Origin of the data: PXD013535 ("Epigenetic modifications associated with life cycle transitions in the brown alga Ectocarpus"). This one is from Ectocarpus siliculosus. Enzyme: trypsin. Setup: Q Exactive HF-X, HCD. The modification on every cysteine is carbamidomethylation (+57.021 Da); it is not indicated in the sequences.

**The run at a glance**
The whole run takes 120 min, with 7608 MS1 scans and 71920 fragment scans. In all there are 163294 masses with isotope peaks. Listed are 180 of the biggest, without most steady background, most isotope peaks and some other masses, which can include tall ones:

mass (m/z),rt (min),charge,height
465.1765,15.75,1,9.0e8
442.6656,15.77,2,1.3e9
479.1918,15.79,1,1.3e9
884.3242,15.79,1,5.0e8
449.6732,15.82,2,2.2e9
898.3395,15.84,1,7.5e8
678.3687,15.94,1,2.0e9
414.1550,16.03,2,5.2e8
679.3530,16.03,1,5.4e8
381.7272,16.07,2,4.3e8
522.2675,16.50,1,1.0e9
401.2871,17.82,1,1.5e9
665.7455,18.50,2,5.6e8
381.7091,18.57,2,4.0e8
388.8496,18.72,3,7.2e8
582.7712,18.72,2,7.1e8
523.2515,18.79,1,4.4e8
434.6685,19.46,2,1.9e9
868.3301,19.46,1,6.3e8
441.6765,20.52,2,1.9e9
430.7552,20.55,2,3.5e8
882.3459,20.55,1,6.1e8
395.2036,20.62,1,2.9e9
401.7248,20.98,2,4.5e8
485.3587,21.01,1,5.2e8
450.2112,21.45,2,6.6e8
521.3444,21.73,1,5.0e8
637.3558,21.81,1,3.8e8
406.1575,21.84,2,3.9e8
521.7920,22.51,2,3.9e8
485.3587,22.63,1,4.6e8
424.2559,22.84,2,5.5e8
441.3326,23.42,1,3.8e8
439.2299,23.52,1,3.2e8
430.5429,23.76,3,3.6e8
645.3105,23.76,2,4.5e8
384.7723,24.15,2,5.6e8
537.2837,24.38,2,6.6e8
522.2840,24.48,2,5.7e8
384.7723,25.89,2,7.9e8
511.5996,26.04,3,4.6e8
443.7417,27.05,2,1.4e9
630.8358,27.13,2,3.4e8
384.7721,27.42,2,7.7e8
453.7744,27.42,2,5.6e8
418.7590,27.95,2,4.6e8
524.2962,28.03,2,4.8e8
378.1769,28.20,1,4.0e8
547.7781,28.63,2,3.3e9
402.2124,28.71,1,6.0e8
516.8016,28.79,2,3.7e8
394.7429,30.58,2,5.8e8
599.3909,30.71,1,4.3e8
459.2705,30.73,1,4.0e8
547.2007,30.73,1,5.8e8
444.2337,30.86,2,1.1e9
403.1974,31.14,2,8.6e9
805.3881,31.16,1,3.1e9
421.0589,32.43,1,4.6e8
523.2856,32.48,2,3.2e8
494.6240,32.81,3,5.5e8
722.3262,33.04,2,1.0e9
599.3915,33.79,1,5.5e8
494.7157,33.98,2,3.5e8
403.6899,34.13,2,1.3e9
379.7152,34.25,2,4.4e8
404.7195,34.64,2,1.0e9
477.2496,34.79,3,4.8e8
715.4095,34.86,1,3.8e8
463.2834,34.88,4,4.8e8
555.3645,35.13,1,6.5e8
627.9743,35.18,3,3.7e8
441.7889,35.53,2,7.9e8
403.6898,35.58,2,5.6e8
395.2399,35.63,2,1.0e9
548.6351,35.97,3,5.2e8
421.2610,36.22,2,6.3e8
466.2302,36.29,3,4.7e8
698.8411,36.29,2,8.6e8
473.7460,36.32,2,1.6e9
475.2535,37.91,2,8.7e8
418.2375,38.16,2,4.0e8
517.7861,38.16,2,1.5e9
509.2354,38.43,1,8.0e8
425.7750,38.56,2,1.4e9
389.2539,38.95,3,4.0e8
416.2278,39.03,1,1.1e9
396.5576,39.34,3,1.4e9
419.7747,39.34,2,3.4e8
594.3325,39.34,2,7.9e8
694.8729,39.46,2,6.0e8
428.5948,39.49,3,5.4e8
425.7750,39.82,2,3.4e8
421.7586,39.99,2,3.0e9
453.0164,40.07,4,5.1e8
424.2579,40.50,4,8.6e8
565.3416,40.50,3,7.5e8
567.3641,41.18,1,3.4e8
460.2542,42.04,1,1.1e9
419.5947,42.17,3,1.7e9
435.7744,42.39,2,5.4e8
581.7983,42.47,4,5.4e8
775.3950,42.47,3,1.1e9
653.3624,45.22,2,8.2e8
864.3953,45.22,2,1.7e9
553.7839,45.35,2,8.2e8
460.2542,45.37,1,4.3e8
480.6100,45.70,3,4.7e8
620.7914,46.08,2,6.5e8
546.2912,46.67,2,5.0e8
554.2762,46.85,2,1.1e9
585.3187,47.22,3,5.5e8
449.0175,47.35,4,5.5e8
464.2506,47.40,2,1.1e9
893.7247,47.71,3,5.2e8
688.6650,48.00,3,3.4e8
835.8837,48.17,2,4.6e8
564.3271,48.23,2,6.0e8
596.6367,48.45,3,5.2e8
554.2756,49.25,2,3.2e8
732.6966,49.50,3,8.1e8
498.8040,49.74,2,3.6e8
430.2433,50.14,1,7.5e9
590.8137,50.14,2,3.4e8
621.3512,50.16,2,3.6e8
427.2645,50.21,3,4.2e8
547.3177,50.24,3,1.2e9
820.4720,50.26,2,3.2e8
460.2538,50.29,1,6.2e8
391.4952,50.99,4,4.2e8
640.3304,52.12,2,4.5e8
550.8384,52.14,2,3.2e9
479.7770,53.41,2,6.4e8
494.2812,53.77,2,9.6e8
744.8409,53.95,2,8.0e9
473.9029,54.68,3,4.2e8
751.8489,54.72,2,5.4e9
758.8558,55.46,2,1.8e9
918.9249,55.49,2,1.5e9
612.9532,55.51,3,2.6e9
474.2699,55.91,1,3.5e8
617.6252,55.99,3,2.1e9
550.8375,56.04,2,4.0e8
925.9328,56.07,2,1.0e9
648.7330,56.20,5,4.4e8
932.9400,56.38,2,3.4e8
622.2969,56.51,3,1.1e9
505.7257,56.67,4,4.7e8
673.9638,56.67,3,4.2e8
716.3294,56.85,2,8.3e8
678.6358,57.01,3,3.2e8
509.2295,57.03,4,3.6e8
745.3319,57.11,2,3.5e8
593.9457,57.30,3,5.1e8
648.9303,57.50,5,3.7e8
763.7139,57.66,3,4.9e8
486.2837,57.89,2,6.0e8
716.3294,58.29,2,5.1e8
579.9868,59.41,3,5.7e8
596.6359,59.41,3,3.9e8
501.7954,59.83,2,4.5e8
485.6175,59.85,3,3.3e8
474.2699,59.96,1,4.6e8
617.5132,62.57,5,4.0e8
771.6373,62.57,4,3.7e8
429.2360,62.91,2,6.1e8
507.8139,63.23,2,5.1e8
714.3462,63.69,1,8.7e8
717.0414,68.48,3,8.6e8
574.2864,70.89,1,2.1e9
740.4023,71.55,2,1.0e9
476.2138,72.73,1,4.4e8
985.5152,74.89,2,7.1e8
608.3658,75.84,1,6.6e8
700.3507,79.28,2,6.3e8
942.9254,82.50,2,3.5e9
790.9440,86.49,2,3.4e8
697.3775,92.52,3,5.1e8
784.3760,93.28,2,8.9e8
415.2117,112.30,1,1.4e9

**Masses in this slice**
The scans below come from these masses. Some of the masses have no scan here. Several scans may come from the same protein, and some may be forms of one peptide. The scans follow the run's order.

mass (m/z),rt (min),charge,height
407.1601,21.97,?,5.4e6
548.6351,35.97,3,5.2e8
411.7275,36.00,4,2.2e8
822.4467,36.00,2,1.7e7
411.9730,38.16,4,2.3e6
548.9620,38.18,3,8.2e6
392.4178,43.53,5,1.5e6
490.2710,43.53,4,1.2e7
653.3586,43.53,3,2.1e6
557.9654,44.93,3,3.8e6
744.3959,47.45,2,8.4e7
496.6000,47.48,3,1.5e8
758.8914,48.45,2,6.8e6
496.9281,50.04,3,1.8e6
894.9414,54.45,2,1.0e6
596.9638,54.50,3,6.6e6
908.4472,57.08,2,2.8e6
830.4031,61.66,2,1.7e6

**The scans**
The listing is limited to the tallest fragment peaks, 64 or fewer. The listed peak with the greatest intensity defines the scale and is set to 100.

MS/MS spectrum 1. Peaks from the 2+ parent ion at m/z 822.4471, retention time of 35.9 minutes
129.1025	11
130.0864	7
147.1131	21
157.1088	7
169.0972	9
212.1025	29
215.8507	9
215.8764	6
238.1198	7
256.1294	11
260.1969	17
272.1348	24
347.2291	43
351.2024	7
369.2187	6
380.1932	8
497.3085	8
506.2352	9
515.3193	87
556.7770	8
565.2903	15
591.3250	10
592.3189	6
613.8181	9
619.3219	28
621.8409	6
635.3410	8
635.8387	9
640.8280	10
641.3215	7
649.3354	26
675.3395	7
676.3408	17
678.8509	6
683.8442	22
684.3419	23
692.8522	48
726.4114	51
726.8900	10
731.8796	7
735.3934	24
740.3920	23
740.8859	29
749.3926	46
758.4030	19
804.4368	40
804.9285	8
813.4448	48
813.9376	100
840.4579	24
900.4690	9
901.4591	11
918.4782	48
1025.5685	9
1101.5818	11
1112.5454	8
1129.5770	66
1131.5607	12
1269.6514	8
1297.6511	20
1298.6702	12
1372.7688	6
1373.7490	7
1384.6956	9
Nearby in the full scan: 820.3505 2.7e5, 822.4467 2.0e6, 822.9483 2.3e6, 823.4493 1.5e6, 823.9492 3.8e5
Assignments:
ion	m/z
y1 +K	147.1131
y2 +I	260.1969
y3 +S	347.2291
y5 +PA	515.3193
y7 +PN	726.4114
y8 +N	840.4579
y10 +GK	1025.5685
y13 +FSI	1372.7688
b2 +RD	272.1348
b4 +FS	506.2352
b5 +I	619.3219
b6 +G	676.3408
b7 +K	804.4368
b8 +N	918.4782
b10 +PN	1129.5770
b10 2+	565.2903
b11 2+ +P	613.8181
b12 2+ +A	649.3354
b13 +S	1384.6956
b13 2+	692.8522
b14 2+ +I	749.3926
y1-H2O	129.1025
y1-NH3	130.0864
y5-H2O	497.3085
y14-H2O 2+	735.3934
b8-H2O	900.4690
b8-NH3	901.4591
b10-NH3	1112.5454
b10-NH3 2+	556.7770
b12-NH3 2+	640.8280
b13-H2O 2+	683.8442
b13-NH3 2+	684.3419
b14-H2O 2+	740.3920
b14-NH3 2+	740.8859
a5	591.3250
a10	1101.5818
precursor-H2O 2+	813.4448
precursor-NH3 2+	813.9376
PA internal	169.0972
NP internal	212.1025
PAS-H2O internal	238.1198
PAS internal	256.1294
PNPA internal	380.1932
Plausible peptides:
#1 RDFSIGKNPNPASIK | firm, 99%
Protein: Photosystem I reaction center subunit II (psaD, D1J785)

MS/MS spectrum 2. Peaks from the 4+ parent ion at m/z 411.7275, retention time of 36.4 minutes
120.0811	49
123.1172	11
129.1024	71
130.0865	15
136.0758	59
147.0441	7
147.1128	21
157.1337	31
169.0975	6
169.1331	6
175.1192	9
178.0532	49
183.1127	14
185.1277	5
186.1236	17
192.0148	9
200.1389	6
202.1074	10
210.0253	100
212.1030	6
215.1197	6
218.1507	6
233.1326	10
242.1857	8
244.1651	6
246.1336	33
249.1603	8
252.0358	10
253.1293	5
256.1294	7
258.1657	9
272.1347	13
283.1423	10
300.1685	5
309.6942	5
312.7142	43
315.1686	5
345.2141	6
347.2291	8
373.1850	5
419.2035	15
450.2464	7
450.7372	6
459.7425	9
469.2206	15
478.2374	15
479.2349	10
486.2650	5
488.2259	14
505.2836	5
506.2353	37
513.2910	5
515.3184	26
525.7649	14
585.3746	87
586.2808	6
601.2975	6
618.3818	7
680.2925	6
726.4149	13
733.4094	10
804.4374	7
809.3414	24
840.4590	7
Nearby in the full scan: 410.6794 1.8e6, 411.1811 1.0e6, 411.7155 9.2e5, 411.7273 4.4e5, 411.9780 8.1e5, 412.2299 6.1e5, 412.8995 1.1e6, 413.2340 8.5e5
The same neutral mass as scan 1, at another charge and at about the same time. Shared peaks include scan 1's b2, b4, b7, y1, y3, y5, y7 and y8.
Assignments:
ion	m/z
y1 +K	147.1128
y3 +SI	347.2291
y5 +PA	515.3184
y5 2+	258.1657
y7 +PN	726.4149
y8 +N	840.4590
y10 2+ +GK	513.2910
b2 +RD	272.1347
b3 +F	419.2035
b4 +S	506.2353
b7 +IGK	804.4374
b8 2+ +N	459.7425
y1-H2O	129.1024
y1-NH3	130.0865
y2-H2O	242.1857
y5-H2O 2+	249.1603
b4-H2O	488.2259
b8-H2O 2+	450.7372
a4	478.2374
PAS internal	256.1294
NPA internal	283.1423
GKN internal	300.1685
imm. F	120.0811
Plausible peptides:
#1 RDFSIGKNPNPASIK | firm, 99%
Protein: Photosystem I reaction center subunit II (psaD, D1J785)

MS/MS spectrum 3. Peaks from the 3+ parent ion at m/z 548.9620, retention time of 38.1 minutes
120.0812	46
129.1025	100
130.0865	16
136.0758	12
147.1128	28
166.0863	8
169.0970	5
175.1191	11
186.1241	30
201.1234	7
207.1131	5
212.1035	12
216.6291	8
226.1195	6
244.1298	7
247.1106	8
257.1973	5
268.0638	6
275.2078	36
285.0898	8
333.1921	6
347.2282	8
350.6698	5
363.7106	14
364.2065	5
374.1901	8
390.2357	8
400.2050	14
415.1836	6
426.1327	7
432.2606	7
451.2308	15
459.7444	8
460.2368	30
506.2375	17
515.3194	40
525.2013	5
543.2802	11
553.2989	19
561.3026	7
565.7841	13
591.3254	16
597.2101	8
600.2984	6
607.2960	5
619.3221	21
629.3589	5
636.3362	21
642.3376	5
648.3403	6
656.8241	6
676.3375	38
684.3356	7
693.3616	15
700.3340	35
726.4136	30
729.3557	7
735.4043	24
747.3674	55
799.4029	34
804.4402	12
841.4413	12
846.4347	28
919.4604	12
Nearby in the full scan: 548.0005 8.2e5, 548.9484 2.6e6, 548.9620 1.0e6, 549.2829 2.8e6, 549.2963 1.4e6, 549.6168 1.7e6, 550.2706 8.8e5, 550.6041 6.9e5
Relative to scan 2, the neutral mass is about 0.98 Da heavier. Recurring here: scan 2's b4, b7, y1, y3, y5 and y7. Moved by the same mass, divided by the ion's charge: that scan's b8 2+ to 460.2368, y8 to 841.4413.
Assignments:
ion	m/z
y1 +K	147.1128
y3 +SI	347.2282
y5 +PA	515.3194
y6 +N	629.3589
y7 +P	726.4136
y7 2+	363.7106
y8 +N(+0.98)	841.4413
b4	506.2375
b5 +I	619.3221
b6 +G	676.3375
b7 +K	804.4402
b8 +N(+0.98)	919.4604
b8 2+	460.2368
b10 2+ +PN	565.7841
y1-H2O	129.1025
y1-NH3	130.0865
y4-NH3 2+	201.1234
b8-H2O 2+	451.2308
b13-H2O 2+	684.3356
a5	591.3254
precursor-NH3 3+	543.2802
imm. F	120.0812
Plausible peptides:
#1 RDFSIGKN(+0.98)PNPASIK | firm, 99%
Protein: Photosystem I reaction center subunit II (psaD, D1J785)

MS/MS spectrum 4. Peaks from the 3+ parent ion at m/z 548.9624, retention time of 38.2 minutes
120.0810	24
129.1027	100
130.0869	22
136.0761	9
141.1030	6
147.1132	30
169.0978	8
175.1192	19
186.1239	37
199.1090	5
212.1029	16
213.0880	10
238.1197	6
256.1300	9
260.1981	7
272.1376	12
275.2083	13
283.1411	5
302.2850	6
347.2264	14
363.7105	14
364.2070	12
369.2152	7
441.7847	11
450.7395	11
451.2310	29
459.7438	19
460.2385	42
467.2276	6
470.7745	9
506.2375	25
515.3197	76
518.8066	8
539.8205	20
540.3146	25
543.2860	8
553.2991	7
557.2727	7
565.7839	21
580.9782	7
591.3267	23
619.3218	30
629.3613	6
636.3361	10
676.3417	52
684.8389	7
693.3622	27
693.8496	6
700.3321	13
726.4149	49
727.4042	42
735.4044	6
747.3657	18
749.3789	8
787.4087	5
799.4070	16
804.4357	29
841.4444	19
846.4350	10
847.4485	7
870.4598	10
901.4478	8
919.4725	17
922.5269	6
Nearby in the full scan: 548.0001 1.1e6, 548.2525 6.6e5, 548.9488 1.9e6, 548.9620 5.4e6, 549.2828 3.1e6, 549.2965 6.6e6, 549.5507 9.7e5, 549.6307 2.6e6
The same precursor as scan 3 and at about the same time. Shared peaks include that scan's b10 2+, y1, y3, y5, y6, y7, y7 2+ and y8.
Assignments:
ion	m/z
y1 +K	147.1132
y2 +I	260.1981
y3 +S	347.2264
y5 +PA	515.3197
y6 +N	629.3613
y7 +P	726.4149
y7 2+	363.7105
y8 +N(+0.98)	841.4444
b2 +RD	272.1376
b4 +FS	506.2375
b5 +I	619.3218
b6 +G	676.3417
b7 +K	804.4357
b8 +N(+0.98)	919.4725
b8 2+	460.2385
b10 2+ +PN	565.7839
y1-H2O	129.1027
y1-NH3	130.0869
b7-NH3	787.4087
b8-H2O	901.4478
b8-H2O 2+	451.2310
b10-NH3 2+	557.2727
b13-NH3 2+	684.8389
a5	591.3267
precursor-NH3 3+	543.2860
PA-CO internal	141.1030
PA internal	169.0978
GK internal	186.1239
PN internal	212.1029
N(+0.98)P internal	213.0880
PAS-H2O internal	238.1197
PAS internal	256.1300
NPA internal	283.1411
PASI internal	369.2152
PNPAS internal	467.2276
imm. F	120.0810
Plausible peptides:
#1 RDFSIGKN(+0.98)PNPASIK | firm, 98%
Protein: Photosystem I reaction center subunit II (psaD, D1J785)

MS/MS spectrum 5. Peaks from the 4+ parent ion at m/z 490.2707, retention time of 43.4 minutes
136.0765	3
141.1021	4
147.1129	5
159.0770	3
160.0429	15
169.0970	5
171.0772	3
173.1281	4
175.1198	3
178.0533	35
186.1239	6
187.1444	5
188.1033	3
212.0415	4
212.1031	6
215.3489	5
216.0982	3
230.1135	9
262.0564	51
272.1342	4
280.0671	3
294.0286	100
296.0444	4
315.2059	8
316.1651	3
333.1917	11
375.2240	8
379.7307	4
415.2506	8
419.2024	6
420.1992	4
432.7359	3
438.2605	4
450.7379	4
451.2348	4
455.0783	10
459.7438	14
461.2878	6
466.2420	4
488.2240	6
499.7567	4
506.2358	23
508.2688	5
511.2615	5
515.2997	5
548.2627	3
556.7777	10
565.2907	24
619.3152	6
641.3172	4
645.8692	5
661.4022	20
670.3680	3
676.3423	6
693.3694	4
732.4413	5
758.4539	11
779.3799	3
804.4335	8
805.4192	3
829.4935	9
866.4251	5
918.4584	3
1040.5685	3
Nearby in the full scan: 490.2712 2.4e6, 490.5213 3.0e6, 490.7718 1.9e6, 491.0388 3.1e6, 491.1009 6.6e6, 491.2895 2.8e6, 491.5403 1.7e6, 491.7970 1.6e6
Compared with scan 2, the neutral mass is about 314.17 Da heavier. The peaks in common include that scan's b2, b3, b4, b7, b8 2+ and y1. Moved by the same mass, divided by the ion's charge: that scan's y3 to 661.4022 (y5 here), y5 to 829.4935 (y7 here), y5 2+ to 415.2506 (y7 2+ here), y10 2+ to 670.3680 (y12 2+ here).
Assignments:
ion	m/z
y1 +K	147.1129
y2 +W	333.1917
y3 +K	461.2878
y5 +SI	661.4022
y6 +A	732.4413
y7 +P	829.4935
y7 2+	415.2506
y12 2+	670.3680
b2 +RD	272.1342
b3 +F	419.2024
b4 +S	506.2358
b5 +I	619.3152
b6 +G	676.3423
b7 +K	804.4335
b8 2+ +N	459.7438
b9 2+ +P	508.2688
b10 2+ +N	565.2907
y2-NH3	316.1651
b4-H2O	488.2240
b8-H2O 2+	450.7379
b8-NH3 2+	451.2348
b9-NH3 2+	499.7567
b10-NH3 2+	556.7777
SIKW internal	515.2997
Plausible peptides:
#1 RDFSIGKNPNPASIKWK | firm, 99%
Protein: Photosystem I reaction center subunit II (psaD, D1J785)

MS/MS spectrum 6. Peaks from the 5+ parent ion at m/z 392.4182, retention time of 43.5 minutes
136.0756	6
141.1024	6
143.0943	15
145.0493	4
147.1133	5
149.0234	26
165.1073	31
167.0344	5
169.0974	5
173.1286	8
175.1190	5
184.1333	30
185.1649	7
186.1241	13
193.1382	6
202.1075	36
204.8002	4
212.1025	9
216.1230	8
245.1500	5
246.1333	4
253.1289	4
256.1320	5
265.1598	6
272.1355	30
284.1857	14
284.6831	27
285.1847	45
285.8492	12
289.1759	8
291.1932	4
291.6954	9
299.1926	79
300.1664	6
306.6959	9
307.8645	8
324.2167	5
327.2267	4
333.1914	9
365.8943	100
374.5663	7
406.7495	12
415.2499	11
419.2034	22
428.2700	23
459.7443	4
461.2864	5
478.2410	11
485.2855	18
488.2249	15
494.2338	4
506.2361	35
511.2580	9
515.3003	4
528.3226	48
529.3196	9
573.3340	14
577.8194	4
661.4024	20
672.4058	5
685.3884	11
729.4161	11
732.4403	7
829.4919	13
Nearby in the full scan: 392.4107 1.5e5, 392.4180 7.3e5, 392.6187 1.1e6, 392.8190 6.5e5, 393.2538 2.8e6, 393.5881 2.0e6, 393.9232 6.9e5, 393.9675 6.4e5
The same neutral mass as scan 5, at another charge and at about the same time. The peaks in common include scan 5's b8 2+, y1, y2, y3, y5, y6, y7 and y7 2+.
Assignments:
ion	m/z
y1 +K	147.1133
y2 +W	333.1914
y3 +K	461.2864
y5 +SI	661.4024
y6 +A	732.4403
y7 +P	829.4919
y7 2+	415.2499
y10 2+ +NPN	577.8194
b2 +RD	272.1355
b3 +F	419.2034
b4 +S	506.2361
b8 2+	459.7443
b4-H2O	488.2249
a4	478.2410
Plausible peptides:
#1 RDFSIGKNPNPASIKWK | firm, 99%
Protein: Photosystem I reaction center subunit II (psaD, D1J785)

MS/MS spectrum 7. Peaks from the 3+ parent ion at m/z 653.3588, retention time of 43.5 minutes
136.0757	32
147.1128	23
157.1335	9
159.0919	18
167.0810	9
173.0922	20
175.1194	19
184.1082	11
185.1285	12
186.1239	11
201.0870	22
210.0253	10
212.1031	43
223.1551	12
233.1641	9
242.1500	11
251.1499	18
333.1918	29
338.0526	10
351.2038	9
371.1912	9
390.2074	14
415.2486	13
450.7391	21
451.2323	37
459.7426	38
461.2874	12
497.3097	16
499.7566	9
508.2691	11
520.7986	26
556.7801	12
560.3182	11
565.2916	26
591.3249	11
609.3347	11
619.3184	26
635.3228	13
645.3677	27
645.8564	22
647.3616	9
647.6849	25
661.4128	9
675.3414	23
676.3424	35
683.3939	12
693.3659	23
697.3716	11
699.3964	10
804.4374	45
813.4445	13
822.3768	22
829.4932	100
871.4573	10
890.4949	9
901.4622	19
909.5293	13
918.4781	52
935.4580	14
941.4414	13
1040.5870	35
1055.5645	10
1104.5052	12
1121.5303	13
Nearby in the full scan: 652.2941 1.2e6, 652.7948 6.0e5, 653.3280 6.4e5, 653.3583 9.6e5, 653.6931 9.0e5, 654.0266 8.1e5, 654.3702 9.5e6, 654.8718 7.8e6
The same neutral mass as scan 6, in a different charge state and at about the same time. Shared peaks include that scan's b8 2+, y1, y2, y3, y7 and y7 2+.
Assignments:
ion	m/z
y1 +K	147.1128
y2 +W	333.1918
y3 +K	461.2874
y7	829.4932
y7 2+	415.2486
y9 +PN	1040.5870
y9 2+	520.7986
b5	619.3184
b6 +G	676.3424
b7 +K	804.4374
b8 +N	918.4781
b8 2+	459.7426
b9 2+ +P	508.2691
b10 2+ +N	565.2916
b15 2+	813.4445
b8-H2O 2+	450.7391
b8-NH3 2+	451.2323
b9-NH3 2+	499.7566
b10-NH3 2+	556.7801
a5	591.3249
precursor-NH3 3+	647.6849
NP-CO internal	184.1082
GK internal	186.1239
NP internal	212.1031
PASIK internal	497.3097
imm. W	159.0919
Plausible peptides:
#1 RDFSIGKNPNPASIKWK | firm, 99%
Protein: Photosystem I reaction center subunit II (psaD, D1J785)

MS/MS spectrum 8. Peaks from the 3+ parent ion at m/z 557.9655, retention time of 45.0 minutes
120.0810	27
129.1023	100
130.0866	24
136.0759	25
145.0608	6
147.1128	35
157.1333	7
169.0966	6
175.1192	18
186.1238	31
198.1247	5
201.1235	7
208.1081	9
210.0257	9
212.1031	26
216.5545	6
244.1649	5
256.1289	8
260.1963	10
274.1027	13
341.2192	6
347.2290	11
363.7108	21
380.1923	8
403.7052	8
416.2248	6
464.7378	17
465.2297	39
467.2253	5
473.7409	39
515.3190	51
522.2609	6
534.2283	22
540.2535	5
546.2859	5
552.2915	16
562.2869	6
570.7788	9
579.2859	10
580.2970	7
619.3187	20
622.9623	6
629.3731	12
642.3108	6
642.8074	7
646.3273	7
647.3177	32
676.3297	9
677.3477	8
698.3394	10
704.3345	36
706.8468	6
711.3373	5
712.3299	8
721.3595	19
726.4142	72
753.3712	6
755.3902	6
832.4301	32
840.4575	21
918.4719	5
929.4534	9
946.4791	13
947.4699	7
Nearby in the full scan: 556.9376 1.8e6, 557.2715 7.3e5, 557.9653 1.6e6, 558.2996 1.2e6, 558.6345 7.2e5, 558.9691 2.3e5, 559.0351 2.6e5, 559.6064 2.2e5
Compared with scan 2, the neutral mass is about 27.99 Da heavier. Recurring here: that scan's y1, y3, y5, y7 and y8. Shifted by that mass, divided by the ion's charge: scan 2's b4 to 534.2283, b7 to 832.4301, b8 2+ to 473.7409.
Assignments:
ion	m/z
y1 +K	147.1128
y2 +I	260.1963
y3 +S	347.2290
y5 +PA	515.3190
y7 +PN	726.4142
y7 2+	363.7108
y8 +N	840.4575
b4	534.2283
b5 +I	647.3177
b6 +G	704.3345
b7 +K	832.4301
b8 +N	946.4791
b8 2+	473.7409
b9 2+ +P	522.2609
b10 2+ +N	579.2859
b13 2+ +PAS	706.8468
y1-H2O	129.1023
y1-NH3	130.0866
y4-NH3 2+	201.1235
b8-NH3	929.4534
b8-H2O 2+	464.7378
b8-NH3 2+	465.2297
b10-NH3 2+	570.7788
b13-NH3 2+	698.3394
a5	619.3187
precursor-NH3 3+	552.2915
PA internal	169.0966
GK internal	186.1238
NP internal	212.1031
PAS internal	256.1289
PNPA internal	380.1923
PNPAS internal	467.2253
imm. F	120.0810
Plausible peptides:
#1 (+27.99)-RDFSIGKNPNPASIK | fair, 70%
Protein: Photosystem I reaction center subunit II (psaD, D1J785), if the peptide is right

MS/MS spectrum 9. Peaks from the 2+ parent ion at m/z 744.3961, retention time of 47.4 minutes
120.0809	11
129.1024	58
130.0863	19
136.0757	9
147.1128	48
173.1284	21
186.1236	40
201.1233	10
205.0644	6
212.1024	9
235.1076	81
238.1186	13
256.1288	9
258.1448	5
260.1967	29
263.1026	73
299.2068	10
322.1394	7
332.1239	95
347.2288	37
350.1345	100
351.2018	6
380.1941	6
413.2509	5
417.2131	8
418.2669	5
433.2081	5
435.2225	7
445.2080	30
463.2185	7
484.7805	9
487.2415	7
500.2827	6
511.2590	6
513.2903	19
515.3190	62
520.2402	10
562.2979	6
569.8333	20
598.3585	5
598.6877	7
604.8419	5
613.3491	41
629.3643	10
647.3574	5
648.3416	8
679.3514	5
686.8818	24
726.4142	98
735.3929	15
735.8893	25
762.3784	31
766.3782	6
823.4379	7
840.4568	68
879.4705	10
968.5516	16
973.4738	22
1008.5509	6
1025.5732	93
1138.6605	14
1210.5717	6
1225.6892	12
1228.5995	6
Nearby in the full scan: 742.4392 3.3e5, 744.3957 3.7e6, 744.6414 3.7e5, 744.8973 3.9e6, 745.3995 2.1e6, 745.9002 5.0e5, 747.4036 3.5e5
Relative to scan 1, this peptide measures about 156.10 Da lighter. Recurring here: scan 1's y1, y2, y3, y5, y7, y8 and y10. Shifted by that mass: that scan's b4 to 350.1345 (b3 here), b5 to 463.2185 (b4 here), b6 to 520.2402 (b5 here), b7 to 648.3416 (b6 here), b8 to 762.3784 (b7 here).
Assignments:
ion	m/z
y1 +K	147.1128
y2 +I	260.1967
y3 +S	347.2288
y4 +A	418.2669
y5 +P	515.3190
y6 +N	629.3643
y7 +P	726.4142
y8 +N	840.4568
y9 +K	968.5516
y9 2+	484.7805
y10 +G	1025.5732
y10 2+	513.2903
y11 +I	1138.6605
y11 2+	569.8333
y12 +S	1225.6892
y12 2+	613.3491
y13 2+ +F	686.8818
b2 +DF	263.1026
b3 +S	350.1345
b4 +I	463.2185
b5 +G	520.2402
b6 +K	648.3416
b7 +N	762.3784
b9 +PN	973.4738
b9 2+	487.2415
b12 +PAS	1228.5995
y1-H2O	129.1024
y1-NH3	130.0863
y8-NH3	823.4379
y10-NH3	1008.5509
b3-H2O	332.1239
b4-H2O	445.2080
a2	235.1076
a3	322.1394
a4	435.2225
precursor-H2O 2+	735.3929
precursor-NH3 2+	735.8893
SI-CO internal	173.1284
GK internal	186.1236
SI internal	201.1233
NP internal	212.1024
PAS-H2O internal	238.1186
PAS internal	256.1288
SIG internal	258.1448
IGK internal	299.2068
PNPA internal	380.1941
IGKN internal	413.2509
imm. F	120.0809
Plausible peptides:
#1 DFSIGKNPNPASIK | firm, 99%
Protein: Photosystem I reaction center subunit II (psaD, D1J785)

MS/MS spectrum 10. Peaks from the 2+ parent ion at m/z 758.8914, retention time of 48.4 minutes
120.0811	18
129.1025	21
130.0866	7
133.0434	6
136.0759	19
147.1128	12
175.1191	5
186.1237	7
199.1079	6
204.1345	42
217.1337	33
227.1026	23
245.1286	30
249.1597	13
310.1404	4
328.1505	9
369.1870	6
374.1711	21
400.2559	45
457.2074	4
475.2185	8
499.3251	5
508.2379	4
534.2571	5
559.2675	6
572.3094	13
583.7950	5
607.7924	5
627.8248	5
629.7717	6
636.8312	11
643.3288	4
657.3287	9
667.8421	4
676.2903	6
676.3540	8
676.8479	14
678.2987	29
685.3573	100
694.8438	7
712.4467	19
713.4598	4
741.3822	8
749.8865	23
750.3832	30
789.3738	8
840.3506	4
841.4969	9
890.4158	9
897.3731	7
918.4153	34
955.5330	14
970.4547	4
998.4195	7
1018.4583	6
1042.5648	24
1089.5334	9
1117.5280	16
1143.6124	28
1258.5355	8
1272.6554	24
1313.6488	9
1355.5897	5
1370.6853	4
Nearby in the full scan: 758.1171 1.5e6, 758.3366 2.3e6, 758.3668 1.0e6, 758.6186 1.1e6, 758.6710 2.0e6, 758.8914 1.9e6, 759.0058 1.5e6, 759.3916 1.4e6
Assignments:
ion	m/z
y1 +K	147.1128
y2 +G	204.1345
y4 +PV	400.2559
y5 +V	499.3251
y7 +GR	712.4467
y8 +E	841.4969
y9 +N	955.5330
y10 +S	1042.5648
y11 +T	1143.6124
y11 2+	572.3094
y12 +E	1272.6554
y12 2+	636.8312
y13 2+ +P	685.3573
b2 +FP	245.1286
b3 +E	374.1711
b4 +T	475.2185
b6 +SN	676.2903
b9 +EGR	1018.4583
b10 +V	1117.5280
b10 2+	559.2675
b11 2+ +P	607.7924
b12 +V	1313.6488
b12 2+	657.3287
y1-H2O	129.1025
y1-NH3	130.0866
y2-H2O	186.1237
y12-H2O 2+	627.8248
y13-H2O 2+	676.3540
y13-NH3 2+	676.8479
b4-H2O	457.2074
a2	217.1337
a10	1089.5334
precursor-H2O 2+	749.8865
precursor-NH3 2+	750.3832
PE-CO internal	199.1079
PE internal	227.1026
PET-H2O internal	310.1404
PET internal	328.1505
imm. F	120.0811
Plausible peptides:
#1 FPETSNEGRVPVGK | firm, 99%
Protein: Photosystem I reaction center subunit II (psaD, D1J785)

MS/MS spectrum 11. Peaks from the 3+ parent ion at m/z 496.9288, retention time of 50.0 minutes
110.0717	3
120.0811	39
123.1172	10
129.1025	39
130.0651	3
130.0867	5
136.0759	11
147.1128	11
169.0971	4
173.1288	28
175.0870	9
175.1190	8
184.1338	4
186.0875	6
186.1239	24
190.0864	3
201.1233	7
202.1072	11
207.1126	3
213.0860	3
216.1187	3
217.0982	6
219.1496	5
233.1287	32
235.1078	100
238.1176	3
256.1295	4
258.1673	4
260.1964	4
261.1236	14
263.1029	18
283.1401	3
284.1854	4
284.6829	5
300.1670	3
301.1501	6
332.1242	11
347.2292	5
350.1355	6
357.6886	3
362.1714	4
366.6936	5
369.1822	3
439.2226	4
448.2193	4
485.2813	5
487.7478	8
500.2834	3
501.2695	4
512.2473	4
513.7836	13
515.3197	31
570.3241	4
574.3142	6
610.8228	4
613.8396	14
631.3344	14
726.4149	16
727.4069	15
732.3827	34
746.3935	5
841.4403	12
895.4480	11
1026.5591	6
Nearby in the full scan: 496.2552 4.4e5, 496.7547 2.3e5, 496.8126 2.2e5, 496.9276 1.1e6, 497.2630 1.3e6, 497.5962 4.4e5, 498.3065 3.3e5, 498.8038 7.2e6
Relative to scan 9, this peptide measures about 0.99 Da heavier. Shared peaks include that scan's b2, b3, y1, y2, y3, y5 and y7. Moved by the same mass, divided by the ion's charge: that scan's y8 to 841.4403, y10 to 1026.5591, y10 2+ to 513.7836, y11 2+ to 570.3241, y12 2+ to 613.8396.
Assignments:
ion	m/z
y1 +K	147.1128
y2 +I	260.1964
y3 +S	347.2292
y5 +PA	515.3197
y7 +PN	726.4149
y8 +N(+0.98)	841.4403
y10 +GK	1026.5591
y10 2+	513.7836
y11 2+ +I	570.3241
y12 2+ +S	613.8396
b2 +DF	263.1029
b3 +S	350.1355
y1-H2O	129.1025
y1-NH3	130.0867
y4-NH3 2+	201.1233
b3-H2O	332.1242
a2	235.1078
PA internal	169.0971
GK internal	186.1239
N(+0.98)P internal	213.0860
PAS-H2O internal	238.1176
PAS internal	256.1295
NPA internal	283.1401
GKN(+0.98) internal	301.1501
imm. F	120.0811
Plausible peptides:
#1 DFSIGKN(+0.98)PNPASIK | fair, 80%
#2 DFSIGKNPN(+0.98)PASIK | speculative, 20%
Too few site-determining ions to place the modification firmly.
Protein: Photosystem I reaction center subunit II (psaD, D1J785)

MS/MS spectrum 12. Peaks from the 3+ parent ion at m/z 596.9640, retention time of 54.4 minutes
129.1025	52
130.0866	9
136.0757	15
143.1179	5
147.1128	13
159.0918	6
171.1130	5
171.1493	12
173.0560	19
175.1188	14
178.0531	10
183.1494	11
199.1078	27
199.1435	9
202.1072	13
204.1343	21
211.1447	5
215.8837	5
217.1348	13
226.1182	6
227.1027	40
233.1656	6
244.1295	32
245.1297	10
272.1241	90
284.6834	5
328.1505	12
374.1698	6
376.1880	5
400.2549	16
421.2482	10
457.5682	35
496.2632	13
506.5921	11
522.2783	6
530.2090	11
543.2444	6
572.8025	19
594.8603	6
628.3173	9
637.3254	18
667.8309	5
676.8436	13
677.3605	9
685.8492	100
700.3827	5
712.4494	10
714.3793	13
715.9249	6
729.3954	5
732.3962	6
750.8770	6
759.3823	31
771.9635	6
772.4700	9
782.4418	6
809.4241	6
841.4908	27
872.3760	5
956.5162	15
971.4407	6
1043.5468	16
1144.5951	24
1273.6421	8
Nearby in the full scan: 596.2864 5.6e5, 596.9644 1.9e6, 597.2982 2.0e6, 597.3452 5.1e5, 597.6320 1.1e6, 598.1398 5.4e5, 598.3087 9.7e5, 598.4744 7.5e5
Relative to scan 10, the neutral mass is about 272.10 Da heavier. Recurring here: scan 10's y1, y2, y4, y7 and y8.
Assignments:
ion	m/z
y1 +K	147.1128
y2 +G	204.1343
y4 +PV	400.2549
y7 +GRV	712.4494
y8 +E	841.4908
y8 2+	421.2482
y9 +N(+0.98)	956.5162
y10 +S	1043.5468
y10 2+	522.2783
y11 +T	1144.5951
y11 2+	572.8025
y12 +E	1273.6421
y12 2+	637.3254
y13 2+ +P	685.8492
y14 2+ +F	759.3823
y14 3+	506.5921
b2 +DG	173.0560
b3 +V	272.1241
y1-H2O	129.1025
y1-NH3	130.0866
y12-H2O 2+	628.3173
y13-H2O 2+	676.8436
y14-NH3 2+	750.8770
a3	244.1295
PE-CO internal	199.1078
FP-CO internal	217.1348
PE internal	227.1027
FP internal	245.1297
PET internal	328.1505
FPE internal	374.1698
PETSN(+0.98) internal	530.2090
Plausible peptides:
#1 DGVFPETSN(+0.98)EGRVPVGK | firm, 99%
Protein: Photosystem I reaction center subunit II (psaD, D1J785)

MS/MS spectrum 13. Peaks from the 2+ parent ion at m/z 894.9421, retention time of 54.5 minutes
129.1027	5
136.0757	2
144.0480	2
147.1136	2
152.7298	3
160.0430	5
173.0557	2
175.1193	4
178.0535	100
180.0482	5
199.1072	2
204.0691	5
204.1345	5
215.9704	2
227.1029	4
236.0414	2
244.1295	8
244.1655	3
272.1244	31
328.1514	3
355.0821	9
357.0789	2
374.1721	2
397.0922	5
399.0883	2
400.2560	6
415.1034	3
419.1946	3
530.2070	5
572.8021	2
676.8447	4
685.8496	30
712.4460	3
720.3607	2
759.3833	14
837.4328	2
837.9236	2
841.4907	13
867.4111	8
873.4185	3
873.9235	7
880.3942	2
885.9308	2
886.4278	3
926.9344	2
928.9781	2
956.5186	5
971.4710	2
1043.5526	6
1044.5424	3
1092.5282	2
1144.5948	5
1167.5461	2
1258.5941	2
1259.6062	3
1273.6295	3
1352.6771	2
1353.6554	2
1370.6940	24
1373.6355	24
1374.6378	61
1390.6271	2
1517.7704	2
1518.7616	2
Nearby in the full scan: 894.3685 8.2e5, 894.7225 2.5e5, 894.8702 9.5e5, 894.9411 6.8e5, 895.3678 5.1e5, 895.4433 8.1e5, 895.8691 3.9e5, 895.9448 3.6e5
The same neutral mass as scan 12, at another charge and at about the same time. Recurring here: scan 12's y8, y9, y10, y11, y11 2+, y12, y13 2+ and y14 2+.
Assignments:
ion	m/z
y1 +K	147.1136
y2 +G	204.1345
y4 +PV	400.2560
y7 +GRV	712.4460
y8 +E	841.4907
y9 +N(+0.98)	956.5186
y10 +S	1043.5526
y11 +T	1144.5948
y11 2+	572.8021
y12 +E	1273.6295
y13 +P	1370.6940
y13 2+	685.8496
y14 +F	1517.7704
y14 2+	759.3833
y16 2+ +GV	837.4328
b2 +DG	173.0557
b3 +V	272.1244
b4 +F	419.1946
y1-H2O	129.1027
y13-H2O	1352.6771
y13-NH3	1353.6554
y13-H2O 2+	676.8447
a3	244.1295
precursor-H2O 2+	885.9308
precursor-NH3 2+	886.4278
PET internal	328.1514
FPE internal	374.1721
PETSN(+0.98) internal	530.2070
y14 13C	1518.7616
Plausible peptides:
#1 DGVFPETSN(+0.98)EGRVPVGK | firm, 99%
Protein: Photosystem I reaction center subunit II (psaD, D1J785)

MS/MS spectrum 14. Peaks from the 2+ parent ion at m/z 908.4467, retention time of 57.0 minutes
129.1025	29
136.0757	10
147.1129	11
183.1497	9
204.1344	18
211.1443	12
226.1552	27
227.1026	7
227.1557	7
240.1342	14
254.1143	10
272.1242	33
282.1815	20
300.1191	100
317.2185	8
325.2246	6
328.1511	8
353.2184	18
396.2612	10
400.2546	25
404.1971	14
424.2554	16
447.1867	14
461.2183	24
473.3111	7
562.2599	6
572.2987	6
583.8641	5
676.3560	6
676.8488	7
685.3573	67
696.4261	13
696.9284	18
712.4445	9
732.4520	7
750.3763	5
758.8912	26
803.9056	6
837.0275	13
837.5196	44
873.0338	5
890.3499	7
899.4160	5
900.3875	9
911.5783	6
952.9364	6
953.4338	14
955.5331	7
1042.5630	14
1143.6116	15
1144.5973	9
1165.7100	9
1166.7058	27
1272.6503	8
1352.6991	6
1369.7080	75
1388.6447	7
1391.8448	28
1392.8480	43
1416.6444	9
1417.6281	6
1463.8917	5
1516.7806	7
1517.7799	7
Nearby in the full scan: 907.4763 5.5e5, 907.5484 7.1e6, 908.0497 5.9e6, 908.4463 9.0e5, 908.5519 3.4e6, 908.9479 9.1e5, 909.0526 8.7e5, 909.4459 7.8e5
Relative to scan 12, the neutral mass is about 27.01 Da heavier. The peaks in common include scan 12's y1, y2, y4 and y7.
Assignments:
ion	m/z
y1 +K	147.1129
y2 +G	204.1344
y4 +PV	400.2546
y7 +GRV	712.4445
y9 +NE	955.5331
y10 +S	1042.5630
y11 +T	1143.6116
y12 +E	1272.6503
y13 +P	1369.7080
y13 2+	685.3573
y14 +F	1516.7806
y14 2+	758.8912
b3 +(+27.99)-DGV	300.1191
b4 +F	447.1867
b13	1416.6444
y1-H2O	129.1025
y13-H2O 2+	676.3560
y13-NH3 2+	676.8488
y14-NH3 2+	750.3763
a3	272.1242
a13	1388.6447
PE internal	227.1026
PET internal	328.1511
VPVG internal	353.2184
y14 13C	1517.7799
Plausible peptides:
#1 (+27.99)-DGVFPETSNEGRVPVGK | fair, 80%
Protein: Photosystem I reaction center subunit II (psaD, D1J785), if the peptide is right

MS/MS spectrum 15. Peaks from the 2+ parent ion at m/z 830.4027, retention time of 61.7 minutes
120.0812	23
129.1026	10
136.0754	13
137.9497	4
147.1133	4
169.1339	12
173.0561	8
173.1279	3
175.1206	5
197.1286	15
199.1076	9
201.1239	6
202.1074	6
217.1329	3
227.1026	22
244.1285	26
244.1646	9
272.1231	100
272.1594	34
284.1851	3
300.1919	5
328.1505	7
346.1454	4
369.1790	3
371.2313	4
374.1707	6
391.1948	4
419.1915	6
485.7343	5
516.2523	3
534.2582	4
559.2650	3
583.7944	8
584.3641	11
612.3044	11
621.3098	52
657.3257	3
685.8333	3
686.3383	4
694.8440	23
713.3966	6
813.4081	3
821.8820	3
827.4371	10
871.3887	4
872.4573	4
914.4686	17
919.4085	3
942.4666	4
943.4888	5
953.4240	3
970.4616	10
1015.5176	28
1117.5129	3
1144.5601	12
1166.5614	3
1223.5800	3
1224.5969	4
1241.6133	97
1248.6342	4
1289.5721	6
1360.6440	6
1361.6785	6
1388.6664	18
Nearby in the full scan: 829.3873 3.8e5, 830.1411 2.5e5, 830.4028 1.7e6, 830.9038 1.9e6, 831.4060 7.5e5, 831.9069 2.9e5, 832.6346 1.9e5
Against scan 13, the neutral mass is about 129.08 Da lighter. Recurring here: scan 13's b2, b3 and b4. Moved by the same mass: scan 13's y9 to 827.4371 (y8 here), y10 to 914.4686 (y9 here), y11 to 1015.5176 (y10 here), y12 to 1144.5601 (y11 here), y13 to 1241.6133 (y12 here).
Assignments:
ion	m/z
y3 +PVG	272.1594
y4 +V	371.2313
y7 +EGR	713.3966
y8 +N	827.4371
y9 +S	914.4686
y10 +T	1015.5176
y11 +E	1144.5601
y12 +P	1241.6133
y12 2+	621.3098
y13 2+ +F	694.8440
b2 +DG	173.0561
b3 +V	272.1231
b4 +F	419.1915
b5 +P	516.2523
b12	1289.5721
y12-NH3	1224.5969
y12-H2O 2+	612.3044
y13-NH3 2+	686.3383
a3	244.1285
a4	391.1948
precursor-NH3 2+	821.8820
VP-CO internal	169.1339
VP internal	197.1286
PE-CO internal	199.1076
PE internal	227.1026
PET internal	328.1505
FPE internal	374.1707
imm. F	120.0812
Plausible peptides:
#1 DGVFPETSNEGRVPVG | firm, 99%
Protein: Photosystem I reaction center subunit II (psaD, D1J785)

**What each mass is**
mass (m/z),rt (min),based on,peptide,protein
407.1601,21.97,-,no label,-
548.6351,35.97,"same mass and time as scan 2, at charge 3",RDFSIGKNPNPASIK,psaD
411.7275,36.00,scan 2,RDFSIGKNPNPASIK,psaD
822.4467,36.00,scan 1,RDFSIGKNPNPASIK,psaD
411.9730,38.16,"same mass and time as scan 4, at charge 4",RDFSIGKN(+0.98)PNPASIK,psaD
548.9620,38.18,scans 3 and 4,RDFSIGKN(+0.98)PNPASIK,psaD
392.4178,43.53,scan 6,RDFSIGKNPNPASIKWK,psaD
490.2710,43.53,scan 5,RDFSIGKNPNPASIKWK,psaD
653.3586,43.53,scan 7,RDFSIGKNPNPASIKWK,psaD
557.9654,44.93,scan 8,(+27.99)-RDFSIGKNPNPASIK (uncertain),"psaD, if the peptide is right"
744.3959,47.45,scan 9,DFSIGKNPNPASIK,psaD
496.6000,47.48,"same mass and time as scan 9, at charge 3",DFSIGKNPNPASIK,psaD
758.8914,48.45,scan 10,FPETSNEGRVPVGK,psaD
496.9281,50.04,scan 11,DFSIGKN(+0.98)PNPASIK (site uncertain),psaD
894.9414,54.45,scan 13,DGVFPETSN(+0.98)EGRVPVGK,psaD
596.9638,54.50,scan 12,DGVFPETSN(+0.98)EGRVPVGK,psaD
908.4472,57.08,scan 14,(+27.99)-DGVFPETSNEGRVPVGK (uncertain),"psaD, if the peptide is right"
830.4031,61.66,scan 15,DGVFPETSNEGRVPVG,psaD

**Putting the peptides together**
- Scans 1, 2, 3, 4, 5, 6, 7, 9, 10, 11, 12, 13 and 15: 6 peptides of Photosystem I reaction center subunit II (psaD, D1J785). These scans cover residues 99-132 of its 132 residues. Scans 8 and 14 may belong here too.